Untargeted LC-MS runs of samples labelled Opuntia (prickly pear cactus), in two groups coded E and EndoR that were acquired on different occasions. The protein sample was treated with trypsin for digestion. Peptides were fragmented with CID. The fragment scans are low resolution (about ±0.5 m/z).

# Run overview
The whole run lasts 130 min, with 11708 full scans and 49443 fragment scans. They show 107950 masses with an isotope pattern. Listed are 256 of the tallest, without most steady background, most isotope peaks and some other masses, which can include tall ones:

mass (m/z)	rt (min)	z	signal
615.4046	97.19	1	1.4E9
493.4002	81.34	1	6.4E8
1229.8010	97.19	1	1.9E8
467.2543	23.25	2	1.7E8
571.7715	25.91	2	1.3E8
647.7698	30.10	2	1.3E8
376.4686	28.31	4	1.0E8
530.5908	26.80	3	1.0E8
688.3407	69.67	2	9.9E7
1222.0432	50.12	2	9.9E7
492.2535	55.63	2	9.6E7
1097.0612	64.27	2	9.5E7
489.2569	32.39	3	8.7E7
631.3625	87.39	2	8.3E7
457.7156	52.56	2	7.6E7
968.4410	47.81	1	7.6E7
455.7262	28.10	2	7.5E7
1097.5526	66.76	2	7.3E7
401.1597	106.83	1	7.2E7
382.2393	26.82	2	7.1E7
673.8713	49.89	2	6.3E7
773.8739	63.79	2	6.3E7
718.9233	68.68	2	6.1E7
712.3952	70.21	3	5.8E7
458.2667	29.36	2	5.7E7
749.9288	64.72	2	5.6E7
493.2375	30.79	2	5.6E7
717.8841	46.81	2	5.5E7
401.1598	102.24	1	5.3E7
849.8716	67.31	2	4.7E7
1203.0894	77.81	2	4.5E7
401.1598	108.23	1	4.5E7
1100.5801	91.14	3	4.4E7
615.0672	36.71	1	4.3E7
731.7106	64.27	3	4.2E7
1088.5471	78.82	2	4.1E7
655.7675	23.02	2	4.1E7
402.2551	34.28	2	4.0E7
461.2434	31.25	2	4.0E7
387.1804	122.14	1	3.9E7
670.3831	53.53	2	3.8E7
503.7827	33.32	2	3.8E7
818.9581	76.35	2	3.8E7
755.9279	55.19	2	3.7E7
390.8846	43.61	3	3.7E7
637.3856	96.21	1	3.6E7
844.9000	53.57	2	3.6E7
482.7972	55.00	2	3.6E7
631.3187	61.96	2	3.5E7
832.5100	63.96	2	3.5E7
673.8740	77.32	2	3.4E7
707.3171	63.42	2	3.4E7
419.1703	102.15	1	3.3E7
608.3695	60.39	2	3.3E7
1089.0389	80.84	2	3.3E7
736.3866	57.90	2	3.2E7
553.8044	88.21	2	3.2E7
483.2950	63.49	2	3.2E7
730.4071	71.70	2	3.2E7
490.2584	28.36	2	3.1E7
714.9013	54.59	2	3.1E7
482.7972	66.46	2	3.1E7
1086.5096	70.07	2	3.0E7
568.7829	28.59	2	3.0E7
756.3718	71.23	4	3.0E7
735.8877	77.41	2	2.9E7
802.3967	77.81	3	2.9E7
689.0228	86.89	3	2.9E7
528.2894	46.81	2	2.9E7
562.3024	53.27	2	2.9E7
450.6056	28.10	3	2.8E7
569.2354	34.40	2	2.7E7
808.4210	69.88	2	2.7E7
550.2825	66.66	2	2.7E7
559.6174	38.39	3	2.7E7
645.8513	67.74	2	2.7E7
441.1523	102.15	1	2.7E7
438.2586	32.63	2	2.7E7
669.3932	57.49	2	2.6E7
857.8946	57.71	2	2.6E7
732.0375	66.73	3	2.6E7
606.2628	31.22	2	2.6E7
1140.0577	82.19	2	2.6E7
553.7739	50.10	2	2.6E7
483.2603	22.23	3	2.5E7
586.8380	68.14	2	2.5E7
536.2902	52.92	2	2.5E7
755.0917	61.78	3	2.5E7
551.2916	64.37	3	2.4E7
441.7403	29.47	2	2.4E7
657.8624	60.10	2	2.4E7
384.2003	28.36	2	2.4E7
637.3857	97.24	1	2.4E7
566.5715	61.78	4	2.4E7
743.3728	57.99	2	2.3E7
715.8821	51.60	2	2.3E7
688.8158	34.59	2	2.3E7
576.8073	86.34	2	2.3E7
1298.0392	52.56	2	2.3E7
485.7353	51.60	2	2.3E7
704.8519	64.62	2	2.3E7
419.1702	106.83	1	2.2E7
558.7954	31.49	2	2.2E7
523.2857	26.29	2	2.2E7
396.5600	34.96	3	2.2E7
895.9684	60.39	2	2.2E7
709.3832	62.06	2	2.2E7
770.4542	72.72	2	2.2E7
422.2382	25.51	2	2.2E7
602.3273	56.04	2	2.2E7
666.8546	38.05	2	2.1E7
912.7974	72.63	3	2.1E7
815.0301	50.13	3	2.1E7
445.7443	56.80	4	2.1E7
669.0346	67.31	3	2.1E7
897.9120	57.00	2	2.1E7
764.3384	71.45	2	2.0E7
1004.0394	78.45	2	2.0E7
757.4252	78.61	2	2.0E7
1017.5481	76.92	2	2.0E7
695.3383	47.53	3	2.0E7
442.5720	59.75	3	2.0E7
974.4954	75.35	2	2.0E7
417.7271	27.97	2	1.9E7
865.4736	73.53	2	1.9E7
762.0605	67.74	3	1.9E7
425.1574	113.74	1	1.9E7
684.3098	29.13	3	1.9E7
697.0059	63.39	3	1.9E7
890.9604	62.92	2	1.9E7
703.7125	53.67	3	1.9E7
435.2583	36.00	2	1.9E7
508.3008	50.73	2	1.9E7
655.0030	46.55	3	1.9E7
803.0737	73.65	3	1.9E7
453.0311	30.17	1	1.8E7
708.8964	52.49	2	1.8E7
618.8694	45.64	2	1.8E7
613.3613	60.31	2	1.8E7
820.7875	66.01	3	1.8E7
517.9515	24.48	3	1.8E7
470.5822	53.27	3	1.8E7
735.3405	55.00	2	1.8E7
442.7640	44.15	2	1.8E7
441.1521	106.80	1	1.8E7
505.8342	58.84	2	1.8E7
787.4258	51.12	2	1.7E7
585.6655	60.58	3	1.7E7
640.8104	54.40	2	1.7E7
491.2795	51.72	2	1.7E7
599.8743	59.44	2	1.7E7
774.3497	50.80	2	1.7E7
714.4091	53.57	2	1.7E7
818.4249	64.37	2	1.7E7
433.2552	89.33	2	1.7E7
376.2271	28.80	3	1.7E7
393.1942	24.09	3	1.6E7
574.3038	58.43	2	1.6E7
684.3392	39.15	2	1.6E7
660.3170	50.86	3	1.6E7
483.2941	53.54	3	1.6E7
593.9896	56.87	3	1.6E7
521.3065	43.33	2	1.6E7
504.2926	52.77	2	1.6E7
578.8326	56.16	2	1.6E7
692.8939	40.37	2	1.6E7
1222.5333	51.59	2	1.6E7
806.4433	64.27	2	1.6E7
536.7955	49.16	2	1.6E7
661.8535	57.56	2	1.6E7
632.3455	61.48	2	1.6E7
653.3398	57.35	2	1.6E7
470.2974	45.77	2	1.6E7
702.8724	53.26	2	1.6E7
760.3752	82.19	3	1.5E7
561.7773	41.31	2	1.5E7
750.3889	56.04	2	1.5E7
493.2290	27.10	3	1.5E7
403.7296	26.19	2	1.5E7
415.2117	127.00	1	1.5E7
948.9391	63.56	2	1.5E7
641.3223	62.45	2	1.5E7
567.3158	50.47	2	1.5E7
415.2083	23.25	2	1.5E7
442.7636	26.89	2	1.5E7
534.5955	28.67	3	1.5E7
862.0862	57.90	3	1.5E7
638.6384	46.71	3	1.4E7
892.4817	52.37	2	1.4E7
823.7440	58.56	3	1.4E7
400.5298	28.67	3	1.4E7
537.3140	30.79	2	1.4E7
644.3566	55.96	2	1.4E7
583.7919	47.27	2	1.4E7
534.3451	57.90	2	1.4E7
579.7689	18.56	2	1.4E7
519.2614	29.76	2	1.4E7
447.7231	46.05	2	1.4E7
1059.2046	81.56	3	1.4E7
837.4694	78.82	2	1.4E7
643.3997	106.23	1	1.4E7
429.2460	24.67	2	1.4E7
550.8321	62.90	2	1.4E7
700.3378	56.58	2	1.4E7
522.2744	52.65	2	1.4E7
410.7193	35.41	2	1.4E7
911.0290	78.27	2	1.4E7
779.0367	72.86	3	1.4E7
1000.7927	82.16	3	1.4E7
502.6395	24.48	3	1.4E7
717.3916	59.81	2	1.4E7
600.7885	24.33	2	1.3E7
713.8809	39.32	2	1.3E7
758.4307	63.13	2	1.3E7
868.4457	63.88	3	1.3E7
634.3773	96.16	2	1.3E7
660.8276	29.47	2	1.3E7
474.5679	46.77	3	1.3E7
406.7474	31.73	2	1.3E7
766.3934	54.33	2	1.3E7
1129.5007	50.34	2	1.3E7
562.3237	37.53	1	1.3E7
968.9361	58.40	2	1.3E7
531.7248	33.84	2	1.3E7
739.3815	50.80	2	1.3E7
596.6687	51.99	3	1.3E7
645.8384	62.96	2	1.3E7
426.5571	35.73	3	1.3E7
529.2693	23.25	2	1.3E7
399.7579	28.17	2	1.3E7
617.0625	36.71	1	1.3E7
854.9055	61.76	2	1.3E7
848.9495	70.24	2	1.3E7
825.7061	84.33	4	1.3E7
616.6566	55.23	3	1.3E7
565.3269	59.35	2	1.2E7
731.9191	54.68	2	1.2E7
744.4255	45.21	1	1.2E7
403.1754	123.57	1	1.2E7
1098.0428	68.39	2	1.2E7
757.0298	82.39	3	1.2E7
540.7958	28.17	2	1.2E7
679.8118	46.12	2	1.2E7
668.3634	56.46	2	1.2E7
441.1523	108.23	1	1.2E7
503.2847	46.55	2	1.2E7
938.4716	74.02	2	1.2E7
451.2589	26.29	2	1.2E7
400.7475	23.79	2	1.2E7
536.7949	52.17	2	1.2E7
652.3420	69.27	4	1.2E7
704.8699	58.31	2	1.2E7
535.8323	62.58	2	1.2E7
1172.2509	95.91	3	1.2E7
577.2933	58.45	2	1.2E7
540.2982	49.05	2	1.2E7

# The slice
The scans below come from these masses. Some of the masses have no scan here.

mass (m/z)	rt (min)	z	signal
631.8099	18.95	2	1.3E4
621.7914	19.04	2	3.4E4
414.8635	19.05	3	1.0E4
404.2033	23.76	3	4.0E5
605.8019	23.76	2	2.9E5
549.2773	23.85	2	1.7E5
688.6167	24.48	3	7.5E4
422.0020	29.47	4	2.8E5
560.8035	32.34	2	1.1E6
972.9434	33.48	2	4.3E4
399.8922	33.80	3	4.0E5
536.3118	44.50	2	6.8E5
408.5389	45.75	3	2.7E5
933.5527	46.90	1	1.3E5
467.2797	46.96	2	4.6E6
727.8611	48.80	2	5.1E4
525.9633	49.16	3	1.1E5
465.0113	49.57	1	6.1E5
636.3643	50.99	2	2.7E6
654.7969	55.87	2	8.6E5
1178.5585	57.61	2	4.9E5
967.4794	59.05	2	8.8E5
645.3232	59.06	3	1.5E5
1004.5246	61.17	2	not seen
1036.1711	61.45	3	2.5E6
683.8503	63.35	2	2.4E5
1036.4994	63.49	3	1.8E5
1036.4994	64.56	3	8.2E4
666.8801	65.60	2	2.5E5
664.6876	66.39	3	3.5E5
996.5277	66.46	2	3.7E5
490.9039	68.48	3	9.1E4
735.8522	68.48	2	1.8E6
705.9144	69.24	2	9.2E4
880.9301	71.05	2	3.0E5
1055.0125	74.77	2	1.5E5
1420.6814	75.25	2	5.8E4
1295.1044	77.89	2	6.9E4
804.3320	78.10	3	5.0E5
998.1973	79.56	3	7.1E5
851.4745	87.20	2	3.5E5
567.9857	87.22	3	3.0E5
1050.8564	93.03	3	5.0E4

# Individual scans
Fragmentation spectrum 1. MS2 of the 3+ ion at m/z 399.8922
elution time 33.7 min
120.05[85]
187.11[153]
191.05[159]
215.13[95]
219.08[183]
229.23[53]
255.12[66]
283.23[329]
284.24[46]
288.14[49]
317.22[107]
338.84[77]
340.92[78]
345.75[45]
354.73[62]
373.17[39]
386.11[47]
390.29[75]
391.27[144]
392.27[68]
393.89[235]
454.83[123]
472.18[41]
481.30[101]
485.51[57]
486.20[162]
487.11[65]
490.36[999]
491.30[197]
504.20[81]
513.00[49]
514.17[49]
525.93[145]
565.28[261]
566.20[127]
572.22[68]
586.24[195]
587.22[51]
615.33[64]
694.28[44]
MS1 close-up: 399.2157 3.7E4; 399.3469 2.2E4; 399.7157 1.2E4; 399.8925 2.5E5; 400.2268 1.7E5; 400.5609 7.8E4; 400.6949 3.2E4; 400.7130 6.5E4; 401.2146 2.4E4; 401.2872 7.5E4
Fragment annotation: y9++ = 490.36, y5++ = 283.23, y5 = 565.28, prec-H2O+++ = 393.89, b2 = 219.08, b5-H2O = 486.20, a2 = 191.05, y10++ = 525.93, b4 = 391.27, y5 iso1 = 566.20, y8++ = 454.83, b6++ = 317.22, y9-H2O++ = 481.30, immonium F = 120.05, b5 = 504.20, b5-H2O iso1 = 487.11, b6-H2O = 615.33, y6 = 694.28, b4-H2O = 373.17
Interpretation: FAATIEPAHLK, 0.99

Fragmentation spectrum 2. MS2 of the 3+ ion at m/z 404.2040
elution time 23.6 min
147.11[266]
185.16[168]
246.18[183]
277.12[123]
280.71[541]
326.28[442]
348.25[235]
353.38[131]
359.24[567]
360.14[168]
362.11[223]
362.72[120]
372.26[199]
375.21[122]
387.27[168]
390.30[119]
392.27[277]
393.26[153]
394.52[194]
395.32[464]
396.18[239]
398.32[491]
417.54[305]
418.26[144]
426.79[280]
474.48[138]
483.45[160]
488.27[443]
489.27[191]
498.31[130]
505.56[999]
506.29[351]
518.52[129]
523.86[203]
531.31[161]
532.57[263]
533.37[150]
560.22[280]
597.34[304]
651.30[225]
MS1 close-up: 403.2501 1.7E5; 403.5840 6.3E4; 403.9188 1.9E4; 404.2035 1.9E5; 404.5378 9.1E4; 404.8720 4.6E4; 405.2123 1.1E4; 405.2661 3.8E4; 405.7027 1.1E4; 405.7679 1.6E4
Fragment annotation: y3 = 359.24, b6++ = 280.71, prec-H2O+++ = 398.32, y4 = 488.27, y5++ = 326.28, b8++ = 426.79, b6 = 560.22, y1 = 147.11, y5 = 651.30, b7++ = 362.11, b10-H2O++ = 523.86, y4 iso1 = 489.27, y2 = 246.18, y3 iso1 = 360.14, b9++ = 483.45, y9++ = 498.31
Interpretation: SKGDGDYELVK, 0.99

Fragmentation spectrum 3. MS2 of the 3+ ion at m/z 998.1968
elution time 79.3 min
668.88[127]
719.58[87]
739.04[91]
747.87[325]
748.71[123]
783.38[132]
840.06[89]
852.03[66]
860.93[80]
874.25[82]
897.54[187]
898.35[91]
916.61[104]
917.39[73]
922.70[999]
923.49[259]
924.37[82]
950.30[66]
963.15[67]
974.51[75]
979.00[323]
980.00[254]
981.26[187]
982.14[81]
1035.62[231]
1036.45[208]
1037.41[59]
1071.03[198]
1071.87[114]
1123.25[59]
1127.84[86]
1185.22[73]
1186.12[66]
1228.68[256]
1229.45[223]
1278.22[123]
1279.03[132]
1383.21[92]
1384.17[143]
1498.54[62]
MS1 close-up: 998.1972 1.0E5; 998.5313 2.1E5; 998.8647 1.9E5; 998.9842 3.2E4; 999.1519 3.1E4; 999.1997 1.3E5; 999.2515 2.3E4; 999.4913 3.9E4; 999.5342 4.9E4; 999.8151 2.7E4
Fragment annotation: y27+++ = 922.70, y15++ = 747.87, y19++ = 979.00, y24++ = 1228.68, y20++ = 1035.62, y21++ = 1071.03, y18++ = 897.54, y16++ = 783.38, y13++ = 668.88, y25++ = 1278.22, y27++ = 1383.21, y15-H2O++ or b7 = 739.04, y17++ = 840.06, y14++ = 719.58, y22++ = 1127.84, y23++ = 1185.22, b14 = 1498.54
Interpretation: LNPLVSDLALYDIAGTPGVAADVSHINTR, 0.99

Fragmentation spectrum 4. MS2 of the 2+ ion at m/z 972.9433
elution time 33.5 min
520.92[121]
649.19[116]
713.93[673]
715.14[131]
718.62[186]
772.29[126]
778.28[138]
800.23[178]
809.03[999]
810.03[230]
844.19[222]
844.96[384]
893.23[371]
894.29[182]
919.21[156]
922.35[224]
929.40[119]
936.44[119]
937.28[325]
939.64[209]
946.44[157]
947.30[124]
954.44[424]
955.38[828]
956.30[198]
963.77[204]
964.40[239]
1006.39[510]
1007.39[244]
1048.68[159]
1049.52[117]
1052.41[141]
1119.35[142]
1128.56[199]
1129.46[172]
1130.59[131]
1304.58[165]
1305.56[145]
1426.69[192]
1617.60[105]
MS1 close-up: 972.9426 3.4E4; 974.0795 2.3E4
Fragment annotation: y15++ = 809.03, y9 = 1006.39, y8 = 893.23, y9 iso1 = 1007.39, b9-NH3 = 922.35, b9 = 939.64, prec-H2O++ = 963.77, y8 iso1 = 894.29, y12 = 1304.58, y12 iso1 = 1305.56, y10 = 1119.35, b10 = 1052.41, y7 = 778.28, y6 = 649.19
Interpretation: QEAPSQGQLLDENDSADK, 0.90

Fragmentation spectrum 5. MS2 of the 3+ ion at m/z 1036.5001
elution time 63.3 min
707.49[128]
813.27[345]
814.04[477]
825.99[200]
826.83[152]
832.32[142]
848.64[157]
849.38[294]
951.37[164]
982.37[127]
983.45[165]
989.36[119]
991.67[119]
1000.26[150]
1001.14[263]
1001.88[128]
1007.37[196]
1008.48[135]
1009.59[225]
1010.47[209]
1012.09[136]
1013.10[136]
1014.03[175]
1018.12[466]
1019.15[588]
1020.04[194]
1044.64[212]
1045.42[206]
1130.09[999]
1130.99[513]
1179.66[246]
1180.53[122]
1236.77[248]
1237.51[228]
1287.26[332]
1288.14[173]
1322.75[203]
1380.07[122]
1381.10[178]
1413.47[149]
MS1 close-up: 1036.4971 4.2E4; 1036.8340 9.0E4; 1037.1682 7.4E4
Fragment annotation: y21++ = 1130.09, y14++ = 813.27, y24++ = 1287.26, b8 = 849.38, y23++ = 1236.77, y22++ = 1179.66, y25++ = 1322.75, y17++ = 951.37, b8-NH3 = 832.32, y12++ = 707.49, y28+++ = 982.37, y26++ = 1380.07
Interpretation: YGQDATNVGDEGGFAPN(+0.98)IQENKEGLELLK, 0.45; or YGQDATNVGDEGGFAPNIQEN(+0.98)KEGLELLK, 0.30; or YGQDATNVGDEGGFAPNIQ(+0.98)ENKEGLELLK, 0.05

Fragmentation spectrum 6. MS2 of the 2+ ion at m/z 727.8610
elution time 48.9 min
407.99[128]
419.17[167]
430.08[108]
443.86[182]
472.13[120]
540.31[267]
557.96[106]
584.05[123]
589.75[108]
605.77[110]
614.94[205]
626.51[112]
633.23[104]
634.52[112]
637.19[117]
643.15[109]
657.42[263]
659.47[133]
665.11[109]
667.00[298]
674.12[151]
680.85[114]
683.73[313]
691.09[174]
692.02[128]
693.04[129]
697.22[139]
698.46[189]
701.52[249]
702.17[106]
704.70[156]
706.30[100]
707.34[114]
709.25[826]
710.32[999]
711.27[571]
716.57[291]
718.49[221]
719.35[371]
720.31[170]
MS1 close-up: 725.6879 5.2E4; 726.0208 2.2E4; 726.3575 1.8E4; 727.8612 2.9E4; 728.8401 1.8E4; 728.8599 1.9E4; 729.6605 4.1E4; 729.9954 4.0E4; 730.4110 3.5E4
Fragment annotation: no ion series assigned
Interpretation: none found

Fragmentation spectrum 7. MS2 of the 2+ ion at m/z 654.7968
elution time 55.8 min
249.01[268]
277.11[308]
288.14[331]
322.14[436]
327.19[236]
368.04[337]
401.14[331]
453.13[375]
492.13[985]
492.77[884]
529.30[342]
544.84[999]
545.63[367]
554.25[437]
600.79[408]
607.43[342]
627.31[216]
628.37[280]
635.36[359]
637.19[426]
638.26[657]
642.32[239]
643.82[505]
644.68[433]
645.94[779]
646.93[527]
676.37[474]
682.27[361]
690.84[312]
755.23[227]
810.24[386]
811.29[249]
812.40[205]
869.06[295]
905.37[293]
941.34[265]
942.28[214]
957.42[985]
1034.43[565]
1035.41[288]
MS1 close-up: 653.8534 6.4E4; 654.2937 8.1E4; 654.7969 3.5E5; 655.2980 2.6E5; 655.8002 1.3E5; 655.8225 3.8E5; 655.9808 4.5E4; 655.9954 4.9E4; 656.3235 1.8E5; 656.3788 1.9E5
Fragment annotation: y8++ = 544.84, prec-H2O++ = 645.94, y4 = 554.25, y2 = 322.14, y6 = 810.24, y3 = 453.13, y5 = 682.27, b3 = 368.04, y7 = 941.34, y6 iso1 = 811.29, b6 = 755.23, b5 = 627.31
Interpretation: GYFMQQTMFR, 0.99

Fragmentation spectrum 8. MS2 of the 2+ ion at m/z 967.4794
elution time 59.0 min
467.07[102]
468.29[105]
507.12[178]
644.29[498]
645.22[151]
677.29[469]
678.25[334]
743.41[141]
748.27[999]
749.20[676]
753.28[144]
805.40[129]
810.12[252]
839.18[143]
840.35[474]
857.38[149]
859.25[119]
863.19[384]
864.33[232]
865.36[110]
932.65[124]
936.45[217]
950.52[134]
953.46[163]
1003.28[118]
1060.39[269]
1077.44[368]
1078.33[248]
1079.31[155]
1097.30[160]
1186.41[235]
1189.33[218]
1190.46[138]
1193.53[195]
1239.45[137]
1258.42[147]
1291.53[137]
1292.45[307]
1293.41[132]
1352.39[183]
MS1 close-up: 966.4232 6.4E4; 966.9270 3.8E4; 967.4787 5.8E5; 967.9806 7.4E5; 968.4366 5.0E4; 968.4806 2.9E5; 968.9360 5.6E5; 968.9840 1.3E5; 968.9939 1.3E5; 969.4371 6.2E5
Fragment annotation: y6 = 748.27, y5 = 677.29, y7 = 863.19, y9 = 1077.44, y9-NH3 = 1060.39, y9 iso1 = 1078.33, b11 = 1186.41, y7 iso1 = 864.33, b8 = 857.38, y11 = 1291.53, b12-H2O = 1239.45, y3 = 467.07
Interpretation: SNNPTETLITDAPIYER, 0.99

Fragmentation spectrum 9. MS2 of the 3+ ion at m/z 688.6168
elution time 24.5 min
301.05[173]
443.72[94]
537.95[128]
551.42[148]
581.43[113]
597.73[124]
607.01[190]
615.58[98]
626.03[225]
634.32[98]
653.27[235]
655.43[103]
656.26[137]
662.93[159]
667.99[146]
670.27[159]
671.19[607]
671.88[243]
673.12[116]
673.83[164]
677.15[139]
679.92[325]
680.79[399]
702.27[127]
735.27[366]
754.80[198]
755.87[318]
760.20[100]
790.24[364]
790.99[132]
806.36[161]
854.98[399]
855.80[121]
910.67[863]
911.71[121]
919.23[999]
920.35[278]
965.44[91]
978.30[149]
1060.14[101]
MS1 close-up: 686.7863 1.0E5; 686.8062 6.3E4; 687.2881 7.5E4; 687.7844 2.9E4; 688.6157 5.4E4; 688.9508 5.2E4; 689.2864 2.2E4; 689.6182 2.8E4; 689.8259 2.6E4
Fragment annotation: y16++ = 919.23, y15++ = 854.98, y14++ = 790.24, y13++ = 754.80, a7 = 806.36, y10++ = 551.42, b6-NH3 = 702.27, b10++ = 597.73, y11++ = 615.58
Interpretation: VQQEAYDEDDDMHGGAQR, 0.90

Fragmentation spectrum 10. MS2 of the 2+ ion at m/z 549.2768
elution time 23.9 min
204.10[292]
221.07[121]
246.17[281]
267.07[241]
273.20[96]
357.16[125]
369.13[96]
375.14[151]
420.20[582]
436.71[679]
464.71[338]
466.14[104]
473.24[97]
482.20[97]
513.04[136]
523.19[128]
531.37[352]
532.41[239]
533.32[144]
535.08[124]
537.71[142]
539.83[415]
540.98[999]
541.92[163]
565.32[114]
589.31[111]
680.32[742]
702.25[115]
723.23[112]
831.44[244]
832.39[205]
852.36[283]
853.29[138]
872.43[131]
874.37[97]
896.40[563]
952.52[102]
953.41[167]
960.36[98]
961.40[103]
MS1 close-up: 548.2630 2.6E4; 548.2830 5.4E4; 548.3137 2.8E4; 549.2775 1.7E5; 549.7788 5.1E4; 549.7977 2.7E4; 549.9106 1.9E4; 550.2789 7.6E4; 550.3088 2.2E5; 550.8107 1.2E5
Fragment annotation: prec-H2O++ = 539.83, b7 = 852.36, y2 = 246.17, y7 = 831.44, b2 = 267.07, y3 = 375.14, b7 iso1 = 853.29, y3-H2O = 357.16, y6 = 702.25, b6 = 723.23, y5 = 589.31, y8 = 960.36, y4-NH3 = 473.24
Interpretation: HEEIVDEVK, 0.99

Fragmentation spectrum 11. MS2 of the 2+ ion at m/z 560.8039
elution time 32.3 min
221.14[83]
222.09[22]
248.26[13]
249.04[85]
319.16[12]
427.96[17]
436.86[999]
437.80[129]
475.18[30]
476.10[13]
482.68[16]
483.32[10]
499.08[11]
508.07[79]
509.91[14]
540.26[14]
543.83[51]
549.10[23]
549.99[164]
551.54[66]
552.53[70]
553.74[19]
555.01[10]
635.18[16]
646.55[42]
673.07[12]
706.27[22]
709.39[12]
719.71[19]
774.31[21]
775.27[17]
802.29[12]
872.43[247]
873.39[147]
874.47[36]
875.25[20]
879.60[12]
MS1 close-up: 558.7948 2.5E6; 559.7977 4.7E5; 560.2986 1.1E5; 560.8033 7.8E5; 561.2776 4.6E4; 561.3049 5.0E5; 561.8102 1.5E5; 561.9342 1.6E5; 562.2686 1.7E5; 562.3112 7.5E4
Fragment annotation: y8++ = 436.86, y8 = 872.43, b2 = 249.04, a2 = 221.14, a7 = 774.31
Interpretation: TFPSQLQATK, 0.80

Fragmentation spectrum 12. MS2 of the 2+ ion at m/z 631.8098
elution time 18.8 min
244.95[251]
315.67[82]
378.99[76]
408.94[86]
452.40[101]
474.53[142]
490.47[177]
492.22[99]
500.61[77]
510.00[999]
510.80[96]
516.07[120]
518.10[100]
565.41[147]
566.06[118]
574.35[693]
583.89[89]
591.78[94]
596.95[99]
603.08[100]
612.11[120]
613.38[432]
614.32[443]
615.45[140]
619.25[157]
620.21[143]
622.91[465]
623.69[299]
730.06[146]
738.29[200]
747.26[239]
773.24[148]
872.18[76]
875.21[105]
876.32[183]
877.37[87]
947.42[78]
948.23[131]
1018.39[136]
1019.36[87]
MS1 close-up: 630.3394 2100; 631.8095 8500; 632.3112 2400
Fragment annotation: y9++ = 510.00, y10++ = 574.35, prec-H2O++ = 622.91, b2 = 244.95, y6 = 747.26, y7 = 876.32, y5 = 619.25, b7 = 773.24, y9 = 1018.39, b5 = 516.07, y9 iso1 = 1019.36, y7 iso1 = 877.37, y8 = 947.42, y9-H2O++ = 500.61
Interpretation: DEAAEKETLEK, 0.99

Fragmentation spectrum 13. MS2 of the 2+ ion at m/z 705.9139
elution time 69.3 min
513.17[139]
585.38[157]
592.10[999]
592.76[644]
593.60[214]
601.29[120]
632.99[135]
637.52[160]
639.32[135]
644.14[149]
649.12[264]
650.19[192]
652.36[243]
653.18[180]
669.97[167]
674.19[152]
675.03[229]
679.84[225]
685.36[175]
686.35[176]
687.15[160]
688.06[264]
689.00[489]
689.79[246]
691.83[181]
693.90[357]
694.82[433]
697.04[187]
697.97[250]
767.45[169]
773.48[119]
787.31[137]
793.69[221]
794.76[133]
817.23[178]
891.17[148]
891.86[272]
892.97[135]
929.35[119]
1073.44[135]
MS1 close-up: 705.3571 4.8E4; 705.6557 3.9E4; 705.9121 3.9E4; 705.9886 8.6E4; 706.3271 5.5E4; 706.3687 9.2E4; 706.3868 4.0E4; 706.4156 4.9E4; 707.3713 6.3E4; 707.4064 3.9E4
Fragment annotation: no ion series assigned
Interpretation: unidentified

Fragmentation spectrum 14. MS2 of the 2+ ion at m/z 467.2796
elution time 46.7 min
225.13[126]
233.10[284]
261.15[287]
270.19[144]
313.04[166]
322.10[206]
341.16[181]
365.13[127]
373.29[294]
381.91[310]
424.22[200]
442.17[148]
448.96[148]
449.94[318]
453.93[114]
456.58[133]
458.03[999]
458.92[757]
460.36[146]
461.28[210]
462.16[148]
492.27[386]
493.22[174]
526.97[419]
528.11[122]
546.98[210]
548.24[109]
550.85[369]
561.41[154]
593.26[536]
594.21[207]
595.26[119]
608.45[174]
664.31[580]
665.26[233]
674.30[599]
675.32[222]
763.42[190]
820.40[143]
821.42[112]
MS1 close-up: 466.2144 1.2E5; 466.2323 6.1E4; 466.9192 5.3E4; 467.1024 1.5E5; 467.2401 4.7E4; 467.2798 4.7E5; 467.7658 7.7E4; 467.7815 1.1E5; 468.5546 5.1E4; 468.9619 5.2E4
Fragment annotation: prec-H2O++ = 458.03, y6 = 664.31, y5 = 593.26, y4 = 492.27, y6 iso1 = 665.26, y5 iso1 = 594.21, y2 = 322.10, b5-H2O = 424.22, y7 = 763.42, b4 = 341.16, y4 iso1 = 493.22, b5 = 442.17, b3 = 270.19, y8 = 820.40
Interpretation: IGVATGIFR, 0.99

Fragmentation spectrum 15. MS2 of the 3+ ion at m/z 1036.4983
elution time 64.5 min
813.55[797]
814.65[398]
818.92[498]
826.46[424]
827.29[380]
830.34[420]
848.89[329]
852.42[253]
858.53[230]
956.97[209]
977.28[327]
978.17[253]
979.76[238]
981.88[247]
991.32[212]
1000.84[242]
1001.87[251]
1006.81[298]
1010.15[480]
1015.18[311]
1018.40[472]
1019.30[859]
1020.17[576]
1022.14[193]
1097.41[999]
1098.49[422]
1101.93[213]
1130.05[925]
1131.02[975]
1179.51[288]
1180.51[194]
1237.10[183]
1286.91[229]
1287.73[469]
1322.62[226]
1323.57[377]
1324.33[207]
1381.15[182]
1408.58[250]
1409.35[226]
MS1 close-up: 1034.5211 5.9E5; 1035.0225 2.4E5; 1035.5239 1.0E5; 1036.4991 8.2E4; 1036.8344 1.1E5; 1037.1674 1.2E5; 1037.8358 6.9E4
Fragment annotation: y21++ = 1130.05, y14++ = 813.55, y15++ = 848.89, y22++ or a12 = 1179.51, y18++ = 979.76, y24+++ = 858.53, y25++ = 1322.62, y20++ = 1101.93, y23++ = 1237.10
Interpretation: YGQDATNVGDEGGFAPN(+0.98)IQENKEGLELLK, 0.35; or YGQDATNVGDEGGFAPNIQEN(+0.98)KEGLELLK, 0.35; or YGQDATNVGDEGGFAPNIQ(+0.98)ENKEGLELLK, 0.15

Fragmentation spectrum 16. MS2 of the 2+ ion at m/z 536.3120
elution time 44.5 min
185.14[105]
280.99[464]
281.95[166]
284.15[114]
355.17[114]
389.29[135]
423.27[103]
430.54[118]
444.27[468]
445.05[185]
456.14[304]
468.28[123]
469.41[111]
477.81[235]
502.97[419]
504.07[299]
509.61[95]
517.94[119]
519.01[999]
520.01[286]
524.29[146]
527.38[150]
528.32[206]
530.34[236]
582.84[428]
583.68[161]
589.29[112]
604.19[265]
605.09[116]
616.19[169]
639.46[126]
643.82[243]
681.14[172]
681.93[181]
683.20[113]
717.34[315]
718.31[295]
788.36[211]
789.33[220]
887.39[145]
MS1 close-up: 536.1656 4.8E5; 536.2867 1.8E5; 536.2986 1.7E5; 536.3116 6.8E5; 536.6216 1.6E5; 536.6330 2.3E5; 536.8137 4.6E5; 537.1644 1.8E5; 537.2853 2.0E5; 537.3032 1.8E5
Fragment annotation: y8++ = 444.27, y6 = 717.34, y5 = 604.19, y7 = 788.36, prec-H2O++ = 527.38, y8 = 887.39, b5 = 468.28, y5 iso1 = 605.09, b4 = 355.17, b3 = 284.15, b2 = 185.14
Interpretation: LAVAINDLSR, 0.99

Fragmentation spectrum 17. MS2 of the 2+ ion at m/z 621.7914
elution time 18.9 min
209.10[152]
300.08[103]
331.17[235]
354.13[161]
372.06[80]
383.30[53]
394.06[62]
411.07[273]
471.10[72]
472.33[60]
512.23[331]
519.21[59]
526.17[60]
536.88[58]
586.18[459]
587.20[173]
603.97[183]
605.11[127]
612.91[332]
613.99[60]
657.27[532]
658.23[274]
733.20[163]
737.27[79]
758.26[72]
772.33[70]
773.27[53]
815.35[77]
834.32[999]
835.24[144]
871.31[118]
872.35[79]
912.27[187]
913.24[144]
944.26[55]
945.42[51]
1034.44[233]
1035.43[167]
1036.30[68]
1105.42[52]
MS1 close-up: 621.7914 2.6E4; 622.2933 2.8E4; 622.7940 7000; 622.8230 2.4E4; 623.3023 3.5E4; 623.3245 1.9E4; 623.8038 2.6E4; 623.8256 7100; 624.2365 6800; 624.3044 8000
Fragment annotation: y6 = 657.27, b5 = 586.18, prec-H2O++ = 612.91, y6 iso1 = 658.23, y3 = 331.17, y9 = 1034.44, b8 = 912.27, b5 iso1 = 587.20, y9 iso1 = 1035.43, b3-H2O = 354.13, b2 = 209.10, y8 = 871.31, b3 = 372.06, y8 iso1 = 872.35, b4 = 471.10, y7 = 772.33, y10 = 1105.42
Interpretation: HAYVDPNDPSK, 0.99

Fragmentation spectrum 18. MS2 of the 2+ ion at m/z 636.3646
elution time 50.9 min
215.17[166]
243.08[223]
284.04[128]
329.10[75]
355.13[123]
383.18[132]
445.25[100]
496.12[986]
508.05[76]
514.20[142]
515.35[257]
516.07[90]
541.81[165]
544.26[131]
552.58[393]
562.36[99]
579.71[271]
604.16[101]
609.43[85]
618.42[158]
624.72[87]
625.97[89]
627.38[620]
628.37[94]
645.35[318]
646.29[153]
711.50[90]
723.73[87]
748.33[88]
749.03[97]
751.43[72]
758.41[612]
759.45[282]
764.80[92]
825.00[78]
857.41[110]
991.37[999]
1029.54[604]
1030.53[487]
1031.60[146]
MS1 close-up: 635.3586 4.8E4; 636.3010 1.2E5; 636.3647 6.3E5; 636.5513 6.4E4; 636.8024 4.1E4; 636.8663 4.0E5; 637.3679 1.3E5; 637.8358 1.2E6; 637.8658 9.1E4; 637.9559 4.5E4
Fragment annotation: b5-H2O = 496.12, y7 = 758.41, y10 = 1029.54, y10 iso1 = 1030.53, y6 = 645.35, y7 iso1 = 759.45, y11++ = 579.71, y10++ = 515.35, b2 = 243.08, a2 = 215.17, y6 iso1 = 646.29, b5 = 514.20, y5 = 544.26, y8 = 857.41, y4 = 445.25
Interpretation: LEN(+0.98)GVLTVNLAK, 0.98

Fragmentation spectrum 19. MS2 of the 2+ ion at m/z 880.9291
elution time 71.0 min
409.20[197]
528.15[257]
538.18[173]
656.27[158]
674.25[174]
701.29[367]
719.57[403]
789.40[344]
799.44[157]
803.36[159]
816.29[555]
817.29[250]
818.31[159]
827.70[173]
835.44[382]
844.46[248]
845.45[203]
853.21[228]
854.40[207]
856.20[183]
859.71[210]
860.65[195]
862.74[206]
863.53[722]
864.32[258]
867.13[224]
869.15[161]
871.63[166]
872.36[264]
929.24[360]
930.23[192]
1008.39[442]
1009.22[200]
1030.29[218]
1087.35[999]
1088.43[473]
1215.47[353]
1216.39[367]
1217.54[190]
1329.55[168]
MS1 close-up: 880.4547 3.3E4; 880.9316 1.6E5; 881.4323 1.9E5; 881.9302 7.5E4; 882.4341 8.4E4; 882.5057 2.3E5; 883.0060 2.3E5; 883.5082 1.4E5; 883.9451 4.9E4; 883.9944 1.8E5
Fragment annotation: y9 = 1087.35, y6 = 816.29, y9 iso1 = 1088.43, y5 = 701.29, y7 = 929.24, y10 = 1215.47, b5-H2O = 528.15, y6 iso1 = 817.29, y8 = 1030.29, y3 = 409.20, y7 iso1 = 930.23, b6 = 674.25, y4 = 538.18, prec-H2O++ = 871.63, b6-H2O = 656.27
Interpretation: TMSLLQGTLDYESFR, 0.99

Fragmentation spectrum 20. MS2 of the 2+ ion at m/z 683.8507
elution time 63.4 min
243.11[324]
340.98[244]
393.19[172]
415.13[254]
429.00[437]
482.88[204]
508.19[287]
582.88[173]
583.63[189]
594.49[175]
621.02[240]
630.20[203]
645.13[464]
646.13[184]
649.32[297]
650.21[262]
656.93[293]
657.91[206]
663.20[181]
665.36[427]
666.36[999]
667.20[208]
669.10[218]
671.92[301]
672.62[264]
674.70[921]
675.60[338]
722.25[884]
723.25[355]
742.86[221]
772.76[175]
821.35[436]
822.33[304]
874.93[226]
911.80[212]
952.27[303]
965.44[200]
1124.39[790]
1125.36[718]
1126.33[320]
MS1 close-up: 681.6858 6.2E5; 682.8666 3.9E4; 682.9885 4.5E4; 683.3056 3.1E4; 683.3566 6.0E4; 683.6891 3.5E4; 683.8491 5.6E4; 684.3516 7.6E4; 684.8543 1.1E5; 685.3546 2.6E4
Fragment annotation: prec-H2O++ = 674.70, y6 = 722.25, y10 = 1124.39, b6 = 645.13, y7 = 821.35, y6 iso1 = 723.25, b2 = 243.11, y8 = 952.27, y4 = 508.19, b4 = 415.13, y5 = 621.02, b6 iso1 = 646.13, y3 = 393.19
Interpretation: IEGDMVTLDFVK, 0.99

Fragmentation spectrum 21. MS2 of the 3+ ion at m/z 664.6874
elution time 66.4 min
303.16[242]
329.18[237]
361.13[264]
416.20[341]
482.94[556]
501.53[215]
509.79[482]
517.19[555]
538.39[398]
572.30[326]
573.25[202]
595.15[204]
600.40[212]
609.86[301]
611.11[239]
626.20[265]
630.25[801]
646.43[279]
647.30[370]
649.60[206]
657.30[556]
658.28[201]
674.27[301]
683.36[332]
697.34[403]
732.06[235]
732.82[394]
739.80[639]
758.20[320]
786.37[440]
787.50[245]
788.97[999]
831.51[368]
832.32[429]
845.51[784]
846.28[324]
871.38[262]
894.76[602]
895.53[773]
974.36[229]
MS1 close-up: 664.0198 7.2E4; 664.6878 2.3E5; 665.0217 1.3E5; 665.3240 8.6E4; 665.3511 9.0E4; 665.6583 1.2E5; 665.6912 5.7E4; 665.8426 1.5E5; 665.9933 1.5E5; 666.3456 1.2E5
Fragment annotation: b16++ = 788.97, b17++ = 845.51, b18++ = 894.76, y7 = 657.30, b10++ = 509.79, y8 = 786.37, b11++ = 538.39, b15++ = 732.82, y4 = 416.20, y8 iso1 = 787.50, y3 = 303.16, y7++ = 329.18, y10 = 974.36, y6 = 600.40, y7 iso1 = 658.28
Interpretation: TPVYTIASNAGMEGALIVGK, 0.90

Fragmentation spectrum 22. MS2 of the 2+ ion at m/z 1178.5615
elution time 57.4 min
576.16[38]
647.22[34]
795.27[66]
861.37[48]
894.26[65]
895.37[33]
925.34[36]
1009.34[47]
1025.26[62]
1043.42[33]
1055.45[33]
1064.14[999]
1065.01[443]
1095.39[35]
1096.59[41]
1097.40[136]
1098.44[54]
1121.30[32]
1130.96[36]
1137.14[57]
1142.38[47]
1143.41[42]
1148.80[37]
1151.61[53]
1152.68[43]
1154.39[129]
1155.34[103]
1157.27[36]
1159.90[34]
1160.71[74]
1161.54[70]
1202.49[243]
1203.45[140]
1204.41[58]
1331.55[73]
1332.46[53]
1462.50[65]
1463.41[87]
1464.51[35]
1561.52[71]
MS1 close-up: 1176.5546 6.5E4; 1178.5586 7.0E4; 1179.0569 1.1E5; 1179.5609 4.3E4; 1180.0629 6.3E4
Fragment annotation: y21++ = 1064.14, y12 = 1202.49, y12 iso1 = 1203.45, b11 = 1154.39, b11 iso1 = 1155.34, y13 = 1331.55, y15 = 1561.52, b8 = 795.27, y14 = 1462.50, b9 = 894.26, b10 = 1025.26, y13 iso1 = 1332.46, y9 = 861.37, y6 = 576.16, y7 = 647.22, b9 iso1 = 895.37
Interpretation: NDPPSGNIVMEPEDTLAGGSISR, 0.90

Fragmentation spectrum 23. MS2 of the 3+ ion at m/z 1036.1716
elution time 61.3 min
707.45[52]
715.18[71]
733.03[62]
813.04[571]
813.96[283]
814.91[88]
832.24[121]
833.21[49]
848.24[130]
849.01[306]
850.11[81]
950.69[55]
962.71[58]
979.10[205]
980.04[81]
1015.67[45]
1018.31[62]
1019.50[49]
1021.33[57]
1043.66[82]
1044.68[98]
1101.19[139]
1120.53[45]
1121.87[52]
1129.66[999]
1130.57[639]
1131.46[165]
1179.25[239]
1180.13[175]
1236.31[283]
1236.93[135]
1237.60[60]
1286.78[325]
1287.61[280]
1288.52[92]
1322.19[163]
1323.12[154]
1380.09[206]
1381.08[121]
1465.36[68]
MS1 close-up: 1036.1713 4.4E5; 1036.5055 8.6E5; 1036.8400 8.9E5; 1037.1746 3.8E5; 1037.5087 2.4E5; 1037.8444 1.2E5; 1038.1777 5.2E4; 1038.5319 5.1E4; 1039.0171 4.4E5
Fragment annotation: y21++ = 1129.66, y14++ = 813.04, y24++ = 1286.78, y23++ = 1236.31, y22++ = 1179.25, y26++ = 1380.09, y18++ = 979.10, y25++ = 1322.19, y20++ = 1101.19, b8-NH3 = 832.24, y9 or y19++ = 1043.66, b24-H2O++ = 1237.60, b10 = 1021.33, y17++ = 950.69, y12++ = 707.45, b8-NH3 iso1 = 833.21, y21-H2O++ = 1120.53
Interpretation: YGQDATNVGDEGGFAPNIQENKEGLELLK, 0.99

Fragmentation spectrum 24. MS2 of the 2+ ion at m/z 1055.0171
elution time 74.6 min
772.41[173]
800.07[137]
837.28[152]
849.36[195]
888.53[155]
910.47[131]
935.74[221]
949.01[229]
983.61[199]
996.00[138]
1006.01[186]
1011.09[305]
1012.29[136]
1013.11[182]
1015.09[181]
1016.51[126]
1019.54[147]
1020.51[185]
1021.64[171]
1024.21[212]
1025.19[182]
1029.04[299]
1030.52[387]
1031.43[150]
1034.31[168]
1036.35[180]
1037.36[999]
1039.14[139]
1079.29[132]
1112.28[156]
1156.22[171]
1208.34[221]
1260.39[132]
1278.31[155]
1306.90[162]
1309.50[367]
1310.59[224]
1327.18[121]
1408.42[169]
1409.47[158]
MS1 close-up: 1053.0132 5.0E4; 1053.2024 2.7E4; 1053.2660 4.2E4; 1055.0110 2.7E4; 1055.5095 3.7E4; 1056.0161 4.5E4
Fragment annotation: b9 = 1030.52, y11 = 1309.50, y11 iso1 = 1310.59, y10 = 1208.34, y12 = 1408.42, y12 iso1 = 1409.47, y15++ = 888.53, y7 = 837.28, b9 iso1 = 1031.43, b7 = 800.07, y9 = 1079.29
Interpretation: YAVFGYVTENQDYLADLK, 0.90

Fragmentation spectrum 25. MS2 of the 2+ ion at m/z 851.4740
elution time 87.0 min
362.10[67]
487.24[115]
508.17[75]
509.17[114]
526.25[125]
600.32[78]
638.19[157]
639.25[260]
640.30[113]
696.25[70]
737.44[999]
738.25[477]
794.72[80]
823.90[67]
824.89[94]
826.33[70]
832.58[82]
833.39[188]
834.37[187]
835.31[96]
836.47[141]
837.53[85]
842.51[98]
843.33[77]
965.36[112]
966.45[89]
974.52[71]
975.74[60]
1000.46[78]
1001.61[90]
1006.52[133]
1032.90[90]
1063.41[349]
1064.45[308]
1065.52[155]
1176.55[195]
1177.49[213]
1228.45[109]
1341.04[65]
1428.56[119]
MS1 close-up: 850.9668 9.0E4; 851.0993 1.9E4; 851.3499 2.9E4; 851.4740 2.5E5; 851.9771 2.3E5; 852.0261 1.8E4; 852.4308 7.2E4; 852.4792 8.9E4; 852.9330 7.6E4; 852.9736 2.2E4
Fragment annotation: y6 or y14++ = 737.44, y10 = 1063.41, b6 = 639.25, y11 = 1176.55, y5 = 638.19, y7 = 836.47, y9 = 1006.52, b5 = 526.25, y4 = 509.17, b6 iso1 = 640.30, b10 = 965.36, prec-H2O++ = 842.51, y7 iso1 = 837.53, y15++ = 794.72, b5-H2O = 508.17, b7 = 696.25, y3 = 362.10
Interpretation: IDPSILGGLVVEFSQK, 0.99

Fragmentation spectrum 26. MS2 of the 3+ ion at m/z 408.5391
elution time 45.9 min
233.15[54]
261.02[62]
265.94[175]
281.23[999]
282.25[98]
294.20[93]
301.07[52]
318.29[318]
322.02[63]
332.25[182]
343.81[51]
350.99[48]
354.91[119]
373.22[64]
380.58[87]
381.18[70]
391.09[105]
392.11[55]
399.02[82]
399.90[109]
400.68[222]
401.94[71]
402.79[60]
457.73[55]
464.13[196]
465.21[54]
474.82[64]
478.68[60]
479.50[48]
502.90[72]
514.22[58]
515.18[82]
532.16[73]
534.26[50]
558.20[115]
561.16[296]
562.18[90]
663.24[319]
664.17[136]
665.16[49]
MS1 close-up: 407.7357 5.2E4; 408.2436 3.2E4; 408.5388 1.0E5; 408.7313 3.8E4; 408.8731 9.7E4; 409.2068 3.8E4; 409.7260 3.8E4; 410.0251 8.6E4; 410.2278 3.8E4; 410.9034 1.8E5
Fragment annotation: y5++ = 281.23, b5 = 663.24, y5 = 561.16, y4 = 464.13, b5++ = 332.25, b5 iso1 = 664.17, y5 iso1 = 562.18, b6++ = 380.58, b4-NH3 = 515.18, b4 = 532.16, b8++ = 474.82, b4-H2O = 514.22, y4 iso1 = 465.21
Interpretation: IRFDMPGMTR, 0.70

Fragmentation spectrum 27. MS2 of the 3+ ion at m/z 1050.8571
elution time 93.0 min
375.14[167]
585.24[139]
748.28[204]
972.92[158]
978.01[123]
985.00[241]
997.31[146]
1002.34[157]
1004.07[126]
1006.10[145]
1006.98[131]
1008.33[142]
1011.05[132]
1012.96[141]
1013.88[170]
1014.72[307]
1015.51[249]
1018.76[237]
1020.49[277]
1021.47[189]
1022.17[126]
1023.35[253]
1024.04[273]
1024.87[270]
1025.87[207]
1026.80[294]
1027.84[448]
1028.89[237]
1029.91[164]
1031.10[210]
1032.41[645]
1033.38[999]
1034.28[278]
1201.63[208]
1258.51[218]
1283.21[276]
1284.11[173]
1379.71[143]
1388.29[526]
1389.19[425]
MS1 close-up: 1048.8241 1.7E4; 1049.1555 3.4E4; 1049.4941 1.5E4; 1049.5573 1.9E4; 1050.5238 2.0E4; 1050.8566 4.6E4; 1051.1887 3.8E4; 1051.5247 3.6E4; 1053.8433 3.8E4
Fragment annotation: b25++ = 1388.29, b9 = 1014.72, b23++ = 1283.21, b11-H2O = 1258.51, b22++ = 1201.63, y6 = 748.28, y3 = 375.14, y5 = 585.24
Interpretation: EAHEILSYAFDQGINILDTAEAYPIPMK at M+1, 0.60

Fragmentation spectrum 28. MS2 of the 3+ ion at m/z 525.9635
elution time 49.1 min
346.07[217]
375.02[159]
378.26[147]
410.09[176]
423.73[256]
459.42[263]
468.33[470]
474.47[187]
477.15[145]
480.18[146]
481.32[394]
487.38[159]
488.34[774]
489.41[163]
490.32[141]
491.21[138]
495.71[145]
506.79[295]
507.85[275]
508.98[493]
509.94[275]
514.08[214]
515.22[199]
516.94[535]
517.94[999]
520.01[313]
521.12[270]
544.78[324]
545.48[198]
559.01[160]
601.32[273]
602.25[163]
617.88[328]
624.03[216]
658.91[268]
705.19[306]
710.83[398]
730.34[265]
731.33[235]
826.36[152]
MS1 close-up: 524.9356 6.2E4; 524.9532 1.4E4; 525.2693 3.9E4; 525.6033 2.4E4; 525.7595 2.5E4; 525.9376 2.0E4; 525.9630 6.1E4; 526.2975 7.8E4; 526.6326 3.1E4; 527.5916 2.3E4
Fragment annotation: y4 or b10++ = 488.34, b11++ = 544.78, prec-H2O+++ = 520.01, y10++ = 506.79, y5 or b12++ = 601.32, b13++ = 658.91, y6 = 730.34, b9++ = 423.73, y3 = 375.02
Interpretation: VIHDVGPGAEIIDLK, 0.90

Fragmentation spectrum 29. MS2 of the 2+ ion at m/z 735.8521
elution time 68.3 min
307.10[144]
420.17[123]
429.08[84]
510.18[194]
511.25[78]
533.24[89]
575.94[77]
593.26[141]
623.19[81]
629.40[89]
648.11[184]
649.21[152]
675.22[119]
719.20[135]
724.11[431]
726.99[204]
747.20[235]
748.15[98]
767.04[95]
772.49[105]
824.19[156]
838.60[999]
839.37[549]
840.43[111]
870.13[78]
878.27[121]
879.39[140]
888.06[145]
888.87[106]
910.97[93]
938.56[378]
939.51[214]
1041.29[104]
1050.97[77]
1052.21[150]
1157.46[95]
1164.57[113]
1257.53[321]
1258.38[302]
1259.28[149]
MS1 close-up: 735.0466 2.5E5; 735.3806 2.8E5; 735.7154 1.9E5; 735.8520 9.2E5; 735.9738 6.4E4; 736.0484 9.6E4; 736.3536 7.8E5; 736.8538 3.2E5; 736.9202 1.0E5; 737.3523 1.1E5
Fragment annotation: b6 = 724.11, b8 = 938.56, y10 = 1257.53, y10 iso1 = 1258.38, y6 = 747.20, b8 iso1 = 939.51, prec-H2O++ = 726.99, y5 = 648.11, y2 = 307.10, b5 = 593.26, y3 = 420.17, y7 = 878.27, b10 = 1164.57, y8 = 1041.29, y6 iso1 = 748.15, y4 = 533.24, y10++ = 629.40, b5-NH3 = 575.94
Interpretation: NVTDYMVDIIC(+57.02)K, 0.99

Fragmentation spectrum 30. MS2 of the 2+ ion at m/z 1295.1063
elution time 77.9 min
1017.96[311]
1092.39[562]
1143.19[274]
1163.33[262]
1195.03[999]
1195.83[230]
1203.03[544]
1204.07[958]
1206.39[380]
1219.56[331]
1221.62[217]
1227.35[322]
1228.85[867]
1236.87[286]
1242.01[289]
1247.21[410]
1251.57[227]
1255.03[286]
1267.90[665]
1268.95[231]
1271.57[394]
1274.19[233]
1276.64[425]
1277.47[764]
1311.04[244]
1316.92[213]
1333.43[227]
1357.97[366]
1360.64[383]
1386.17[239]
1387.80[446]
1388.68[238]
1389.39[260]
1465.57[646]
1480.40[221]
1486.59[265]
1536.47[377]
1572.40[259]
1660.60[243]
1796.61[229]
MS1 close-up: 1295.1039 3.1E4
Fragment annotation: y22++ = 1195.03, y14 = 1465.57, y10 = 1092.39, y11 = 1206.39, y15 = 1536.47, b11-H2O = 1163.33, y17 = 1796.61, b14-NH3 = 1480.40
Interpretation: LSPFANYMEAGDSNPEALGLYMAK, 0.90

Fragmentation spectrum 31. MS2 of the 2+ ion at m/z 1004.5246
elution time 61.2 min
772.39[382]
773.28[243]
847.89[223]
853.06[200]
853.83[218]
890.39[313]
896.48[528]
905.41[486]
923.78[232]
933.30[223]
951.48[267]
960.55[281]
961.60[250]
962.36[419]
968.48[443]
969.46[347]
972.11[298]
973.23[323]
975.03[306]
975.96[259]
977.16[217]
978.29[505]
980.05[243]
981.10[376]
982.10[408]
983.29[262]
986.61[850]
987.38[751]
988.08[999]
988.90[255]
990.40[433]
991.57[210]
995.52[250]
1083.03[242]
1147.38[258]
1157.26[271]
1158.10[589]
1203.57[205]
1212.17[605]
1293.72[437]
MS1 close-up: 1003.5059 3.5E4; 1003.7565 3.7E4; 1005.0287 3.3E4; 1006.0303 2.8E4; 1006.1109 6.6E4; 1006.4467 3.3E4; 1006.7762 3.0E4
Fragment annotation: y18++ = 905.41, y10 = 990.40, prec-H2O++ = 995.52, y9 = 933.30, y10 iso1 = 991.57
Interpretation: TPVYTIASNAGM(+15.99)EGALIVGK, 0.60

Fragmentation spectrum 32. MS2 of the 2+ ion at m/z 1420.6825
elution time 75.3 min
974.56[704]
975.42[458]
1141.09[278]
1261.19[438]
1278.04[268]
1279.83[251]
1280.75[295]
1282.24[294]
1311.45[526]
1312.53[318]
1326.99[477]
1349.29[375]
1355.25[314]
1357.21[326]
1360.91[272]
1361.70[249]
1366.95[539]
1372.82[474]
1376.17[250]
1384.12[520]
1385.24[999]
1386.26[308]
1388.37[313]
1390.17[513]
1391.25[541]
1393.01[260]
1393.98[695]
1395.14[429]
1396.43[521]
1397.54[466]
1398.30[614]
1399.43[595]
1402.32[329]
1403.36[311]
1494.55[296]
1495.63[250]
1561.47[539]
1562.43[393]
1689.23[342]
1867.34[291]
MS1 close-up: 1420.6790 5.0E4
Fragment annotation: y13 = 1561.47, y13 iso1 = 1562.43, b12 = 1279.83
Interpretation: PLIMALSNPTLQSEC(+57.02)TAEEAYTWSK, 0.60

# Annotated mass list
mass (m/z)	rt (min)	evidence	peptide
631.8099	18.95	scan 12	DEAAEKETLEK
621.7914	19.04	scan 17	HAYVDPNDPSK
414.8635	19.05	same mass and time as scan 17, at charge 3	HAYVDPNDPSK
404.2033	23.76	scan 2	SKGDGDYELVK
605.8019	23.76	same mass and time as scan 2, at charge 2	SKGDGDYELVK
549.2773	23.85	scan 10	HEEIVDEVK
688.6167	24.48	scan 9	VQQEAYDEDDDMHGGAQR
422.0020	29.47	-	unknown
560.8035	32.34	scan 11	TFPSQLQATK (uncertain)
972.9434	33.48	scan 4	QEAPSQGQLLDENDSADK
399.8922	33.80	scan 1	FAATIEPAHLK
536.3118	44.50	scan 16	LAVAINDLSR
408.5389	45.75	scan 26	IRFDMPGMTR (uncertain)
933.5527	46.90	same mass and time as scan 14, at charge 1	IGVATGIFR
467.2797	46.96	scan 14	IGVATGIFR
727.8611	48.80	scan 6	unknown
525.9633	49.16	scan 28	VIHDVGPGAEIIDLK
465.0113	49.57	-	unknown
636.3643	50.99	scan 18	LEN(+0.98)GVLTVNLAK
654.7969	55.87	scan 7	GYFMQQTMFR
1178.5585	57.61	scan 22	NDPPSGNIVMEPEDTLAGGSISR
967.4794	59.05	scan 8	SNNPTETLITDAPIYER
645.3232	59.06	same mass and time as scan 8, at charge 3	SNNPTETLITDAPIYER
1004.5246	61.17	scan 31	TPVYTIASNAGM(+15.99)EGALIVGK (uncertain)
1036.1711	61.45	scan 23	YGQDATNVGDEGGFAPNIQENKEGLELLK
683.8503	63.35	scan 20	IEGDMVTLDFVK
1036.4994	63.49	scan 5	YGQDATNVGDEGGFAPN(+0.98)IQENKEGLELLK (only a guess)
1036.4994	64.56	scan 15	YGQDATNVGDEGGFAPN(+0.98)IQENKEGLELLK (site uncertain)
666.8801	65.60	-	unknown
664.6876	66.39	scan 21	TPVYTIASNAGMEGALIVGK
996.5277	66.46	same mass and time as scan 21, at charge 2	TPVYTIASNAGMEGALIVGK
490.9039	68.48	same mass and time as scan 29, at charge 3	NVTDYMVDIIC(+57.02)K
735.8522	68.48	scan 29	NVTDYMVDIIC(+57.02)K
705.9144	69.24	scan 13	unknown
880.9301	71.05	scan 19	TMSLLQGTLDYESFR
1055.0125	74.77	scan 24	YAVFGYVTENQDYLADLK
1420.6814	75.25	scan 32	PLIMALSNPTLQSEC(+57.02)TAEEAYTWSK (uncertain)
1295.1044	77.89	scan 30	LSPFANYMEAGDSNPEALGLYMAK
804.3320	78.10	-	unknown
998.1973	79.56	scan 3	LNPLVSDLALYDIAGTPGVAADVSHINTR
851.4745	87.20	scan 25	IDPSILGGLVVEFSQK
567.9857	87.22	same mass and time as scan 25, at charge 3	IDPSILGGLVVEFSQK
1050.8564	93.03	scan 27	EAHEILSYAFDQGINILDTAEAYPIPMK at M+1 (uncertain)